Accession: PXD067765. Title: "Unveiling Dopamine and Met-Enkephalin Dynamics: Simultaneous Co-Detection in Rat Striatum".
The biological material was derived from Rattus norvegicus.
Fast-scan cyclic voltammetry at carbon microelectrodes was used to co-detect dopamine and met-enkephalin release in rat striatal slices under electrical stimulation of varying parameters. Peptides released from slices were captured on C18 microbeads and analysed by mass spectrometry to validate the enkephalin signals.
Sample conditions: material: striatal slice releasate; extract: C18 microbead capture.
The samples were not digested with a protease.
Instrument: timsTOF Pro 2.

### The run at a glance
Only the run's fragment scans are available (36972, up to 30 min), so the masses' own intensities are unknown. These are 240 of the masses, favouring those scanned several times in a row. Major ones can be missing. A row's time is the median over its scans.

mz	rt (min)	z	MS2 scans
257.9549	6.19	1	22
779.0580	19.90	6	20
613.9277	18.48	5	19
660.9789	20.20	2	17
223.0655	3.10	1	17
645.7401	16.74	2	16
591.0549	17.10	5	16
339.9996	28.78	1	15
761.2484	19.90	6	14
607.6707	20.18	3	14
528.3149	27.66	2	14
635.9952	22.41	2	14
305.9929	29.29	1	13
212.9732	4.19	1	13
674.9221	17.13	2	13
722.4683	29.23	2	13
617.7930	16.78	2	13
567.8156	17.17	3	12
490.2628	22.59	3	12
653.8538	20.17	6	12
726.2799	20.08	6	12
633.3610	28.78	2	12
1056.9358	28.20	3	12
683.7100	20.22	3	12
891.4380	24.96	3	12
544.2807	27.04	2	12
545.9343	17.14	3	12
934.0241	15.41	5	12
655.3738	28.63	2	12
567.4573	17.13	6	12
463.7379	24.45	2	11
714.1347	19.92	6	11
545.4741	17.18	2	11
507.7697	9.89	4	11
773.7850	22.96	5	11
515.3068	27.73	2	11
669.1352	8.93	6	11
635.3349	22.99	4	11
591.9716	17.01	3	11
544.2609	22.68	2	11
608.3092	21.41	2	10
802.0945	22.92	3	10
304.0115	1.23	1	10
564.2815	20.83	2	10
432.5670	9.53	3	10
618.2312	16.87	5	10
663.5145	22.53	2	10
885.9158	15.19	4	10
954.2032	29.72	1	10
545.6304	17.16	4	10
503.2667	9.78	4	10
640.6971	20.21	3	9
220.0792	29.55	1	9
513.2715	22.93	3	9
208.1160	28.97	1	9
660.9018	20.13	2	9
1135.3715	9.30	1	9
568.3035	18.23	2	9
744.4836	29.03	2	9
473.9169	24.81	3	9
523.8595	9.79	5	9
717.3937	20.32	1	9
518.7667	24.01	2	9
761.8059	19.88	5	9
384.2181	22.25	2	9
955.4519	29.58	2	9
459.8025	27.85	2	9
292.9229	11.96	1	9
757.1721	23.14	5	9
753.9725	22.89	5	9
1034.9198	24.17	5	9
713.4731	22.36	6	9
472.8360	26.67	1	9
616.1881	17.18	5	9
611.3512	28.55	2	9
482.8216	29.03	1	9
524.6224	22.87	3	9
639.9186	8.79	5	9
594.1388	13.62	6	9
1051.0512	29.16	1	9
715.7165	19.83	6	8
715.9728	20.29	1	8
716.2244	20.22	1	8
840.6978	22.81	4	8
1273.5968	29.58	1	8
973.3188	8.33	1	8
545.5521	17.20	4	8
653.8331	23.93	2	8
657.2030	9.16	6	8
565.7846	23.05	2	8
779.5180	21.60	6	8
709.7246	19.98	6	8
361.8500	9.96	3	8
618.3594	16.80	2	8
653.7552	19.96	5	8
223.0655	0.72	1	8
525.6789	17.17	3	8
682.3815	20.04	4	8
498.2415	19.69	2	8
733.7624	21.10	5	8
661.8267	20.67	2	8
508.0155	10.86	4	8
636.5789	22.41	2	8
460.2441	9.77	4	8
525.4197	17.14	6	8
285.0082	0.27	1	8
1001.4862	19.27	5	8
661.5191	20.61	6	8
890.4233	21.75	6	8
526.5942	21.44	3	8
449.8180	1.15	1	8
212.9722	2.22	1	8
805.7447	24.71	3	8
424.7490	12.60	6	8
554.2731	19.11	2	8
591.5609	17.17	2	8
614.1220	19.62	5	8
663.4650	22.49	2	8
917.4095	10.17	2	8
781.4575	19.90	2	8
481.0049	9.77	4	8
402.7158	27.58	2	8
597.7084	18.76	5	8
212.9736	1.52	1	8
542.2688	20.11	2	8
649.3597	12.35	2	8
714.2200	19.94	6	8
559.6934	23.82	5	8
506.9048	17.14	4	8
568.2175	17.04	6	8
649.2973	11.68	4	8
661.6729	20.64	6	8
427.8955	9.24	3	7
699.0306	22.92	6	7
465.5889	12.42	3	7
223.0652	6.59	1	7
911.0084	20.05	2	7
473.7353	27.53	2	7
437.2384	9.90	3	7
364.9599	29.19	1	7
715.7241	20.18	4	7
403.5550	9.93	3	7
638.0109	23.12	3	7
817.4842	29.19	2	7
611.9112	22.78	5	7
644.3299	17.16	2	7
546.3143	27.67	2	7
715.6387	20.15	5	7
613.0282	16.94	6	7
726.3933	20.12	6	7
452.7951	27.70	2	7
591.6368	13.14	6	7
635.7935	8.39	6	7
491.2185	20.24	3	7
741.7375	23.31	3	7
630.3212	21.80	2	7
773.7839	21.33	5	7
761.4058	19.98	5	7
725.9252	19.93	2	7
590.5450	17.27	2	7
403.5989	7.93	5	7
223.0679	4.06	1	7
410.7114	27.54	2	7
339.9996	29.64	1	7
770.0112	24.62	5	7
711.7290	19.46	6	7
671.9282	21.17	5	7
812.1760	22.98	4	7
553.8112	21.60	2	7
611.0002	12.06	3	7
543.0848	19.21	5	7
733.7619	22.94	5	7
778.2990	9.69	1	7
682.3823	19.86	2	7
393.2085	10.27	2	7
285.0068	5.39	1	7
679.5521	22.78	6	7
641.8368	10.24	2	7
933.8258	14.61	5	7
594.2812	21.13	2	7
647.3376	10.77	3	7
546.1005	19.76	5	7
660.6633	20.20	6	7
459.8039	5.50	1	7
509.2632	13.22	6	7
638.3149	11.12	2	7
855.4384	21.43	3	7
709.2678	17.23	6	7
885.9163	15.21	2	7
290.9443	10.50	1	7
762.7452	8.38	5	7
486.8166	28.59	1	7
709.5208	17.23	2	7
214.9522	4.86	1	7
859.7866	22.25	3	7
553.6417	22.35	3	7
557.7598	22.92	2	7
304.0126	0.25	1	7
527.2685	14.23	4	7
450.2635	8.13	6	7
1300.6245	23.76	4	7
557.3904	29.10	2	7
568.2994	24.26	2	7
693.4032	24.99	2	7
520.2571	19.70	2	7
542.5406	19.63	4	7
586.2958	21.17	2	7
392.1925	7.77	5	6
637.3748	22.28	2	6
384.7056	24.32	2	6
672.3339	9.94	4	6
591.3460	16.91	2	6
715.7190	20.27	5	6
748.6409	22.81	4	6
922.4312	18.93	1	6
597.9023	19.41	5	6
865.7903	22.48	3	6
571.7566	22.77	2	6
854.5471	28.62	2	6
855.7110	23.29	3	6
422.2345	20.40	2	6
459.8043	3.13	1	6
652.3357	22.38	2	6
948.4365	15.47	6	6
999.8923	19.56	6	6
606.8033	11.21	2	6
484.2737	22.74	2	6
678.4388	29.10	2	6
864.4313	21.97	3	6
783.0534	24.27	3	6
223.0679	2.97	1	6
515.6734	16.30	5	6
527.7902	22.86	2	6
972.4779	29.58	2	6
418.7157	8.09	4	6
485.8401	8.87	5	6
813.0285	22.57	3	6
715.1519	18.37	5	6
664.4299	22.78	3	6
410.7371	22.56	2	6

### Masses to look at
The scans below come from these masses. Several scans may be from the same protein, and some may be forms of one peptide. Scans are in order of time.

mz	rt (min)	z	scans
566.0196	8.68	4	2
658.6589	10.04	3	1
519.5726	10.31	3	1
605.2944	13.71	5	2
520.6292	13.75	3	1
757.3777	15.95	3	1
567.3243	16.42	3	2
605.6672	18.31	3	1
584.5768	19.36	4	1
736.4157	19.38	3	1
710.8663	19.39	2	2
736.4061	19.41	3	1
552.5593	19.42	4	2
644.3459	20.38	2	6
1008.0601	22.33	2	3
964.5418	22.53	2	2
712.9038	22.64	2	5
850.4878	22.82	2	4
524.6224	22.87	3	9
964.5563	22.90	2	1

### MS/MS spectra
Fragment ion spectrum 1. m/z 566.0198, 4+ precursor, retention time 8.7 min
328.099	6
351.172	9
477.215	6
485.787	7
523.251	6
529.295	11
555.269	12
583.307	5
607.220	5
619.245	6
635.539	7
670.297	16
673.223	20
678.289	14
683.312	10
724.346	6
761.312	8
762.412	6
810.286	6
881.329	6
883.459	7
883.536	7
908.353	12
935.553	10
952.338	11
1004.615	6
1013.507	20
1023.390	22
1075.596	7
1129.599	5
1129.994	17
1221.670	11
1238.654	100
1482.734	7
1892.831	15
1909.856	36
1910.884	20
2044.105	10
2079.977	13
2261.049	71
Ranked matches:
  AAAHPDDTEDPKSKKDAKSSY, 0.99
Marked peaks: y5 = 555.269, y6 +D = 670.297, y9 +SKK = 1013.507, y11 +PK = 1238.654, y13 +ED = 1482.734, y17 = 1910.884, y18(3+) +H = 683.312, b4 = 351.172, b7 +PDD = 678.289, b9 +TE = 908.353, b10 +D = 1023.390, b20 = 2079.977, y17-18 = 1892.831, b8-18 = 761.312, prec = 2261.049, int(PDDTED) = 673.223

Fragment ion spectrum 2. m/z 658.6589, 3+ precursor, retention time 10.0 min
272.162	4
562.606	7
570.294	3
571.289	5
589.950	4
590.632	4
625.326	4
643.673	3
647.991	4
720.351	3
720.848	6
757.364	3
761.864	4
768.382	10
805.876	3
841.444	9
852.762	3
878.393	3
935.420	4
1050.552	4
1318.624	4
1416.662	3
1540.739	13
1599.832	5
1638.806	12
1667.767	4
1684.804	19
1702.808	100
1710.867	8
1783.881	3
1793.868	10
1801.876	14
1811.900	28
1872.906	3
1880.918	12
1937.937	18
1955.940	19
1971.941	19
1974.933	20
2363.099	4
Ranked matches:
  TAVPQRTSPTGPKNM(ox)QTSG, 0.90
Marked peaks: y8 = 878.393, y9 +G = 935.420, y16 = 1702.808, y17 +V = 1801.876, y18 +A = 1872.906, b3 +TAV = 272.162, b8 = 841.444, b16 = 1710.867, b17 +T = 1811.900, y16-64 = 1638.806, y16-18 = 1684.804, y17-18 = 1783.881, b17-18 = 1793.868, b18-18 = 1880.918, int(PQRTS) = 570.294

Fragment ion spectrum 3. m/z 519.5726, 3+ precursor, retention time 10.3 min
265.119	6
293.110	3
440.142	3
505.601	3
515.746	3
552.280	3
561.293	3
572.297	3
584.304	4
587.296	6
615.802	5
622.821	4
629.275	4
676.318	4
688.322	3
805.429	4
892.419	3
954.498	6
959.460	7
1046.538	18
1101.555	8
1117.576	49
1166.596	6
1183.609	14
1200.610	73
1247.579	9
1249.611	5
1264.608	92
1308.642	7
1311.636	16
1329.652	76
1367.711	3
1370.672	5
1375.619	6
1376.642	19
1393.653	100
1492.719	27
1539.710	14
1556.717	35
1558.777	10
Ranked matches:
  YEM(ox)ASHLRRSQY, 0.99
Marked peaks: y8 = 1046.538, y9 +A = 1117.576, y10 +M(ox) = 1264.608, y11 +E = 1393.653, b2 +YE = 293.110, b3 +M(ox) = 440.142, b10 = 1247.579, b11(2+) +Q = 688.322, y6-17 = 805.429, y10-64 = 1200.610, y11-64 = 1329.652, b11-64 = 1311.636, a2 = 265.119, prec = 1556.717

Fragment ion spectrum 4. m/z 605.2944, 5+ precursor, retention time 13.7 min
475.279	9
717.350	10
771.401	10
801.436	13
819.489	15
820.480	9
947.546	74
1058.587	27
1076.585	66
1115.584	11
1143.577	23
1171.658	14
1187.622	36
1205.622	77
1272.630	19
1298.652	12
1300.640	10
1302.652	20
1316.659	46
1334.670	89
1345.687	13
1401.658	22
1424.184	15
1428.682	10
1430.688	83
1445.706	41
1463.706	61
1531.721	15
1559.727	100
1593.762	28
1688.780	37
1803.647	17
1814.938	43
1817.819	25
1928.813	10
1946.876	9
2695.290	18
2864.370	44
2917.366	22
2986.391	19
Ranked matches: no reliable match

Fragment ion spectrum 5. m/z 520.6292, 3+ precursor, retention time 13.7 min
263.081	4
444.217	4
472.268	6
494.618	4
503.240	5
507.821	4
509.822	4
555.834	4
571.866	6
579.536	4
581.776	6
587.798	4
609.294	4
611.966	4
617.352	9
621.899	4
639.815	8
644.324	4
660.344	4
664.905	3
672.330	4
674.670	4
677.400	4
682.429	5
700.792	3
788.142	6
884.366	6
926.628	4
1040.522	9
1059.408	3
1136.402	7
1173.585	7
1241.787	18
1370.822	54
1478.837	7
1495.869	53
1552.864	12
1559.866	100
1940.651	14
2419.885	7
Ranked matches:
  (ac)-M(ox)EVKRLKVTELR, 0.90
Marked peaks: y5 = 617.352, y8(2+) +RLK = 507.821, y9(2+) +K = 571.866, y10 +V = 1241.787, y11 +E = 1370.822, b7(2+) = 472.268, y11-17(2+) = 677.400, prec = 1559.866

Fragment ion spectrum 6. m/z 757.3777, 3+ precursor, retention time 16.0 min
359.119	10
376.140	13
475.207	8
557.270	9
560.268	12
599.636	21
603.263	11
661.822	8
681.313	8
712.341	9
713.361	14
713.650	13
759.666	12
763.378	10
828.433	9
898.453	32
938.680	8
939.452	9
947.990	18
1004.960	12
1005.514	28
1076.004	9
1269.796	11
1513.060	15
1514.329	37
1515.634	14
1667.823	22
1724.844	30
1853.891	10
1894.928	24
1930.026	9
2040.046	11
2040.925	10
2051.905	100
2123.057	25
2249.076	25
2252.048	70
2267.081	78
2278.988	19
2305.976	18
Ranked matches:
  YARPSHPPPDPPILEGAVGGNE, 0.90
Marked peaks: y4 = 376.140, y5 +V = 475.207, y7 +GA = 603.263, b6 = 712.341, b13(2+) = 713.361, b15 +LE = 1667.823, b16 +G = 1724.844, b17(2+) +A = 898.453, b18 +V = 1894.928, b18(2+) = 947.990, b21 +GGN = 2123.057, y4-17 = 359.119, b5-18 = 557.270, b18-17(2+) = 939.452

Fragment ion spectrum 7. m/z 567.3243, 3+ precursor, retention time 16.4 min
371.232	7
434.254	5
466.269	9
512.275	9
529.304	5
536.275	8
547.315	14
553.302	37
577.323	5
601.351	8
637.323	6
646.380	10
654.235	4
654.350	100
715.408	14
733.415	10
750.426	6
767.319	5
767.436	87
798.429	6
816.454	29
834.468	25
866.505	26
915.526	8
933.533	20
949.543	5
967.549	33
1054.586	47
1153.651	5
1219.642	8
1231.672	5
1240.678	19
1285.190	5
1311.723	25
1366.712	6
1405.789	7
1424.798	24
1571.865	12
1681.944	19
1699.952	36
Ranked matches:
  KFLASVSTVLTSKYR, 0.99
Marked peaks: y3 +KYR = 466.269, y4 +S = 553.302, y5 +T = 654.350, y6 +L = 767.436, y7 +V = 866.505, y8 +T = 967.549, y9 +S = 1054.586, y10 +V = 1153.651, y10(2+) = 577.323, y11 +S = 1240.678, y12 +A = 1311.723, y13 +L = 1424.798, y14 +F = 1571.865, b5 = 547.315, b6 +V = 646.380, b7 +S = 733.415, b8 +T = 834.468, b9 +V = 933.533, y4-17 = 536.275, y5-17 = 637.323, y6-17 = 750.426, y8-18 = 949.543, b3-18 = 371.232, b5-18 = 529.304, b7-18 = 715.408, b8-18 = 816.454, b9-18 = 915.526, prec = 1699.952

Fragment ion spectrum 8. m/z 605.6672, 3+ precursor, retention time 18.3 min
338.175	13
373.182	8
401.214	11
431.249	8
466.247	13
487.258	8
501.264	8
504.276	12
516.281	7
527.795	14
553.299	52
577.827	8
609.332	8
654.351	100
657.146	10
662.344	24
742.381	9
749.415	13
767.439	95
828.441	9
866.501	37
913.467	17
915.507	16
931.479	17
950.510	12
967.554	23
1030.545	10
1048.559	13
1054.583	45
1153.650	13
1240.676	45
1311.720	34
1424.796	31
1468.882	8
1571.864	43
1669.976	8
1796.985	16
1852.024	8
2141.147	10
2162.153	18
Relative to scan 7, this peptide measures about 115.03 Da heavier. Shared peaks include that scan's y7, y8, y9, y10, y11, y12, y13 and y14. Shifted by that mass: that scan's b5 to 662.344 (b6 here), b9 to 1048.559 (b10 here).
Ranked matches:
  DKFLASVSTVLTSKYR, 0.99
Marked peaks: y2 +YR = 338.175, y4 +SK = 553.299, y5 +T = 654.351, y6 +L = 767.439, y7 +V = 866.501, y8 +T = 967.554, y9 +S = 1054.583, y9(2+) = 527.795, y10 +V = 1153.650, y11 +S = 1240.676, y12 +A = 1311.720, y13 +L = 1424.796, y14 +F = 1571.864, b4 = 504.276, b6 +AS = 662.344, b10 = 1048.559, y6-18 = 749.415, y8-17 = 950.510, b3-18 = 373.182, b4-17 = 487.258, b9-18 = 931.479, b9-18(2+) = 466.247, b10-18 = 1030.545

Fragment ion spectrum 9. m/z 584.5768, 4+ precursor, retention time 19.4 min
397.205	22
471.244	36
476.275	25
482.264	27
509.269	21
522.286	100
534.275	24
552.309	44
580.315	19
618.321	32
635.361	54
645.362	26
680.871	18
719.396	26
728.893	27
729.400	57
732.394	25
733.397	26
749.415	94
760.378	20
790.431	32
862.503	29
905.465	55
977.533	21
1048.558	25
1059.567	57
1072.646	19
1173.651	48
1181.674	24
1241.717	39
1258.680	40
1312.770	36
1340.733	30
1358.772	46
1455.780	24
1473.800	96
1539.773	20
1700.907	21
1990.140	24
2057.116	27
Ranked matches:
  QSPKKPPAKDPLADLNIKDFL, 0.90
Marked peaks: y4 = 522.286, y5 +I = 635.361, y6 +N = 749.415, y7 +L = 862.503, y8 +D = 977.533, y9 +A = 1048.558, y11 +PL = 1258.680, b13 = 1358.772, b14 +D = 1473.800, b16 +LN = 1700.907, b19 +IKD = 2057.116, y6-17 = 732.394, b5-17 = 552.309, b10-18 = 1059.567, b13-18 = 1340.733, b14-18 = 1455.780, b14-17(2+) = 728.893, prec-17(4+) = 580.315, int(DPLA) = 397.205, int(PPAKD) = 509.269

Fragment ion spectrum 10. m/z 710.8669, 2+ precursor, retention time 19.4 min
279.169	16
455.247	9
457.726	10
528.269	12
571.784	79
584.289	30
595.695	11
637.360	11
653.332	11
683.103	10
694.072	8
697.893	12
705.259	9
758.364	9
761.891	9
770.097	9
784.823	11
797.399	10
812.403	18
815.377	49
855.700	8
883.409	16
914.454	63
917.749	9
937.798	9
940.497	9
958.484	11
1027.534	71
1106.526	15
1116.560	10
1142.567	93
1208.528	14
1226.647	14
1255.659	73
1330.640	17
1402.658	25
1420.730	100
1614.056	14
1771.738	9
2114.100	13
Ranked matches:
  SPAKAESSGVIDLF, 0.99
Marked peaks: y2 +LF = 279.169, b5 = 455.247, b6 +E = 584.289, b8 +SS = 758.364, b9 +G = 815.377, b10 +V = 914.454, b10(2+) = 457.726, b11 +I = 1027.534, b12 +D = 1142.567, b12(2+) = 571.784, b13 +L = 1255.659, b7-18 = 653.332, b9-18 = 797.399, prec = 1420.730

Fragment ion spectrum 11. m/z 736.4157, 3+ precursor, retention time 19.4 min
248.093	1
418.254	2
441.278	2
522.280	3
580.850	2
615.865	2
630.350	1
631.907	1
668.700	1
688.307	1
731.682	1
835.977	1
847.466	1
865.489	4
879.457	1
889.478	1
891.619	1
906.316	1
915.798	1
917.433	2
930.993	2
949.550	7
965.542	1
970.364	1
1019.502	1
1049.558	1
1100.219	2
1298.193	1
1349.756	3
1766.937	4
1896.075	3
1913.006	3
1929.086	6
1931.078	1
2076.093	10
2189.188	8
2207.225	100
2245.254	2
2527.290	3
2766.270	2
Ranked matches:
  SPKKPPAKDPLADLNIKDFL, 0.90
Marked peaks: y4 = 522.280, y16 = 1766.937, b4 = 441.278, b9 = 949.550, b12(2+) +PLA = 615.865, b18 = 1929.086, b19 +F = 2076.093, prec = 2207.225

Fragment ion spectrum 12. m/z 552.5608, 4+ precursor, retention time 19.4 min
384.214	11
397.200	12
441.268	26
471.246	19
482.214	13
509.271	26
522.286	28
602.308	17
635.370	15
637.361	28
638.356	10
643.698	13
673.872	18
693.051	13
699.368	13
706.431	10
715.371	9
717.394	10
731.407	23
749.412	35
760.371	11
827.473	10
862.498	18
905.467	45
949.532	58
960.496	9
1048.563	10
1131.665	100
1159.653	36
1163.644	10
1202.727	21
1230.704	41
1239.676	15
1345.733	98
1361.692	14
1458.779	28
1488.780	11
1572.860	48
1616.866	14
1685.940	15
The same neutral mass as scan 11, in a different charge state and at about the same time. Recurring here: scan 11's b4, b9 and y4.
Ranked matches:
  SPKKPPAKDPLADLNIKDFL, 0.99
Marked peaks: y4 = 522.286, y6 +NI = 749.412, y7 +L = 862.498, y9 +AD = 1048.563, b4 = 441.268, b6 +PP = 635.370, b7 +A = 706.431, b9 +KD = 949.532, b11 +PL = 1159.653, b12 +A = 1230.704, b13 +D = 1345.733, b14 +L = 1458.779, b15 +N = 1572.860, b16 +I = 1685.940, b18(3+) +KD = 643.698, y6-18 = 731.407, y8-17 = 960.496, a11 = 1131.665, a12 = 1202.727, int(DPLA) = 397.200, int(NIKD) = 471.246, int(PPAKD) = 509.271

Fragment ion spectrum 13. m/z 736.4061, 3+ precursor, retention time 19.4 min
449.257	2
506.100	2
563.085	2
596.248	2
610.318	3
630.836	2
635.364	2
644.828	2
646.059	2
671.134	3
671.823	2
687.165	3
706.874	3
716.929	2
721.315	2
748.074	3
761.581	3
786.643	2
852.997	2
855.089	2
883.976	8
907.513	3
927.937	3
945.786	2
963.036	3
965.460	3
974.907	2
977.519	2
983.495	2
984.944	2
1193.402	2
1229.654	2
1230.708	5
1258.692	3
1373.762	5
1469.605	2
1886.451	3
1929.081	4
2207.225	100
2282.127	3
Relative to scan 9, the neutral mass is about 128.08 Da lighter. Shared peaks include that scan's y8 and y11. Shifted by that mass: that scan's b13 to 1230.708 (b12 here).
Ranked matches:
  SPKKPPAKDPLADLNIKDFL, 0.90
Marked peaks: y8 = 977.519, y11 +PLA = 1258.692, y12 +D = 1373.762, y16(2+) = 883.976, b6 = 635.364, b12 = 1230.708, b17(2+) = 907.513, b18 +D = 1929.081, prec = 2207.225

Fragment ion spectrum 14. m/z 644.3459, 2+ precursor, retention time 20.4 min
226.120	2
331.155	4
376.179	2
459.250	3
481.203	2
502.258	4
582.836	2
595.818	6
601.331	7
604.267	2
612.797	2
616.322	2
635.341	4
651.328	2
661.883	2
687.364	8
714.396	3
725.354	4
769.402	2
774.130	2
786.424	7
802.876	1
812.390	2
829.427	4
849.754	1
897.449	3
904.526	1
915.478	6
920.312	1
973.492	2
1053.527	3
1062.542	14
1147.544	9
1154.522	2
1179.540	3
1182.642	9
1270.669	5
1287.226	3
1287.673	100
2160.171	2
Ranked matches: unknown

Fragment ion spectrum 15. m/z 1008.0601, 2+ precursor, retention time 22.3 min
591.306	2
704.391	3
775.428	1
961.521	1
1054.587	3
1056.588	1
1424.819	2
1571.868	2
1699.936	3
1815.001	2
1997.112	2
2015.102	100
Compared with scan 8, the neutral mass is about 200.13 Da heavier. Shared peaks include scan 8's y9, y13 and y14. Shifted by that mass: that scan's b4 to 704.391 (b6 here).
Ranked matches:
  SLDKFLASVSTVLTSKYR, 0.90
Marked peaks: y9 = 1054.587, y13 = 1424.819, y14 +F = 1571.868, y15 +K = 1699.936, y16 +D = 1815.001, b5 = 591.306, b6 +L = 704.391, b7 +A = 775.428, b9 +SV = 961.521, prec = 2015.102

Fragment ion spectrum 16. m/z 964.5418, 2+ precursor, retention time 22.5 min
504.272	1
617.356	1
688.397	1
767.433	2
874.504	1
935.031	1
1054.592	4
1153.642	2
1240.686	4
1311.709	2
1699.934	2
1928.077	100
Compared with scan 15, the neutral mass is about 87.04 Da lighter. Shared peaks include scan 15's y9 and y15. Shifted by that mass: scan 15's b5 to 504.272 (b4 here), b6 to 617.356 (b5 here), b7 to 688.397 (b6 here), b9 to 874.504 (b8 here).
Ranked matches:
  LDKFLASVSTVLTSKYR, 0.90
Marked peaks: y6 = 767.433, y9 +STV = 1054.592, y10 +V = 1153.642, y11 +S = 1240.686, y12 +A = 1311.709, y15 +KFL = 1699.934, b4 = 504.272, b5 +L = 617.356, b6 +A = 688.397, b8 +SV = 874.504, prec = 1928.077

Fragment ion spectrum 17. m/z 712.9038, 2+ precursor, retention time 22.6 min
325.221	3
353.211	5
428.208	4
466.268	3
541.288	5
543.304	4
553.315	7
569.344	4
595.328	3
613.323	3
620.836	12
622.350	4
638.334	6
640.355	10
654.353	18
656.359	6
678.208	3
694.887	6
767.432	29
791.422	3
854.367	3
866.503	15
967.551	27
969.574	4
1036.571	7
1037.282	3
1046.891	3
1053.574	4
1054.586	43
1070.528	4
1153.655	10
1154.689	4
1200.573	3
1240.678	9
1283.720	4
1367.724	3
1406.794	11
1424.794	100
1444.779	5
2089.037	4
Relative to scan 7, the neutral mass is about 275.16 Da lighter. Recurring here: scan 7's y4, y5, y6, y7, y8, y9, y10 and y11.
Ranked matches:
  LASVSTVLTSKYR, 0.99
Marked peaks: y3 +KYR = 466.268, y4 +S = 553.315, y5 +T = 654.353, y6 +L = 767.432, y7 +V = 866.503, y8 +T = 967.551, y9 +S = 1054.586, y10 +V = 1153.655, y11 +S = 1240.678, y11(2+) = 620.836, y12(2+) +A = 656.359, y9-18 = 1036.571, b4-18 = 353.211, b6-18 = 541.288, b7-18 = 640.355, prec = 1424.794

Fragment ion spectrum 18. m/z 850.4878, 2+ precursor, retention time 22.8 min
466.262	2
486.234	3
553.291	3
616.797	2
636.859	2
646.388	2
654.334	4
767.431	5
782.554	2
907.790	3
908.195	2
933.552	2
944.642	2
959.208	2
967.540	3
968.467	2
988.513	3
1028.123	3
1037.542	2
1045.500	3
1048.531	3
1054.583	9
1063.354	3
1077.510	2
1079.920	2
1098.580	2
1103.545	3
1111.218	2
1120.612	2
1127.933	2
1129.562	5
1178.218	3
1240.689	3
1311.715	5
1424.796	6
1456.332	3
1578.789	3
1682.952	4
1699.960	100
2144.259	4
The same neutral mass as scan 7, at another charge, but 6 min later. Shared peaks include that scan's y4, y5, y6, y8, y9, y11, y12 and y13.
Ranked matches:
  KFLASVSTVLTSKYR, 0.99
Marked peaks: y3 +KYR = 466.262, y4 +S = 553.291, y5 +T = 654.334, y6 +L = 767.431, y8 +TV = 967.540, y9 +S = 1054.583, y11 +SV = 1240.689, y12 +A = 1311.715, y13 +L = 1424.796, b6 = 646.388, b9 +STV = 933.552, y9-17 = 1037.542, prec = 1699.960

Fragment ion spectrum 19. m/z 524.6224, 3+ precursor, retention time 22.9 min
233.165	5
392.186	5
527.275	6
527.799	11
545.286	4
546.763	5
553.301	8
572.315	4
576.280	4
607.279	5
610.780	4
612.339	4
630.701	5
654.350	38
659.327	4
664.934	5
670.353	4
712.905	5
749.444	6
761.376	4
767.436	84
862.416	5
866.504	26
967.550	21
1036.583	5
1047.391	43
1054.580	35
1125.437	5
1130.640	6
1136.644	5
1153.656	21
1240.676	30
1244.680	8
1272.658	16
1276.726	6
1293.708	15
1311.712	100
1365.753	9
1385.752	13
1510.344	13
Compared with scan 7, the neutral mass is about 128.11 Da lighter. Recurring here: that scan's y5, y6, y7, y8, y9, y10, y11 and y12.
Ranked matches:
  FLASVSTVLTSKYR, 0.99
Marked peaks: y4 = 553.301, y5 +T = 654.350, y6 +L = 767.436, y7 +V = 866.504, y8 +T = 967.550, y9 +S = 1054.580, y9(2+) = 527.799, y10 +V = 1153.656, y11 +S = 1240.676, y12 +A = 1311.712, y13(2+) +L = 712.905, y9-18 = 1036.583, y10-17 = 1136.644, y11-17(2+) = 612.339, y12-18 = 1293.708, a2 = 233.165

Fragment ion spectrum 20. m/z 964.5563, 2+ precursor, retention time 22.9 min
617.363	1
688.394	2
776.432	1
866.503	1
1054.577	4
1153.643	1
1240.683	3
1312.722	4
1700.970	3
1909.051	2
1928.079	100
Same precursor as scan 16 and at about the same time. The peaks in common include scan 16's b5, b6, y9, y10 and y11.
Ranked matches:
  LDKFLASVSTVLTSKYR, 0.90
Marked peaks: y7 = 866.503, y9 +ST = 1054.577, y10 +V = 1153.643, y11 +S = 1240.683, b5 = 617.363, b6 +A = 688.394, prec = 1928.079

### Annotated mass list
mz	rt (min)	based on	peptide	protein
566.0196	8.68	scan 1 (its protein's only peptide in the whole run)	AAAHPDDTEDPKSKKDAKSSY	C1h11orf58 (rests on one peptide)
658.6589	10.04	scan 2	TAVPQRTSPTGPKNM(ox)QTSG	Mapre3
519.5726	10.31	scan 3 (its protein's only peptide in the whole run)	YEM(ox)ASHLRRSQY	Pfn1 (rests on one peptide)
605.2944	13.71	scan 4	unknown	-
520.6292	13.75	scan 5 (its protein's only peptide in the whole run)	(ac)-M(ox)EVKRLKVTELR	Hnrnpul2 (rests on one peptide)
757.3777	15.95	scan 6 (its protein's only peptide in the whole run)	YARPSHPPPDPPILEGAVGGNE	Gapvd1 (rests on one peptide)
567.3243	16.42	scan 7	KFLASVSTVLTSKYR	Hba1 (or a close relative)
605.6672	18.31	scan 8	DKFLASVSTVLTSKYR	Hba1 (or a close relative)
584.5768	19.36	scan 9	QSPKKPPAKDPLADLNIKDFL	Snap91
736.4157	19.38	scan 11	SPKKPPAKDPLADLNIKDFL	Snap91
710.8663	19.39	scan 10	SPAKAESSGVIDLF	Snap91
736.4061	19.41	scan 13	SPKKPPAKDPLADLNIKDFL	Snap91
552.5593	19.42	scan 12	SPKKPPAKDPLADLNIKDFL	Snap91
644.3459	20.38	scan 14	unknown	-
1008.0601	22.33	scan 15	SLDKFLASVSTVLTSKYR	Hba1 (or a close relative)
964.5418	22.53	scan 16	LDKFLASVSTVLTSKYR	Hba1 (or a close relative)
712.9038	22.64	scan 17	LASVSTVLTSKYR	Hba1 (or a close relative)
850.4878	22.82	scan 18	KFLASVSTVLTSKYR	Hba1 (or a close relative)
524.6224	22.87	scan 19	FLASVSTVLTSKYR	Hba1 (or a close relative)
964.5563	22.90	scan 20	LDKFLASVSTVLTSKYR	Hba1 (or a close relative)

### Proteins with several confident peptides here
- Scans 7, 8, 15, 16, 17, 18, 19 and 20: 6 peptides of Hemoglobin subunit alpha-1/2 (Hba1, P01946). These scans cover residues 125-142 of its 142 residues.
- Scans 9, 10, 11, 12 and 13: 3 peptides of Clathrin coat assembly protein AP180 (Snap91, Q05140). These scans cover residues 646-659 and 895-915 of its 915 residues.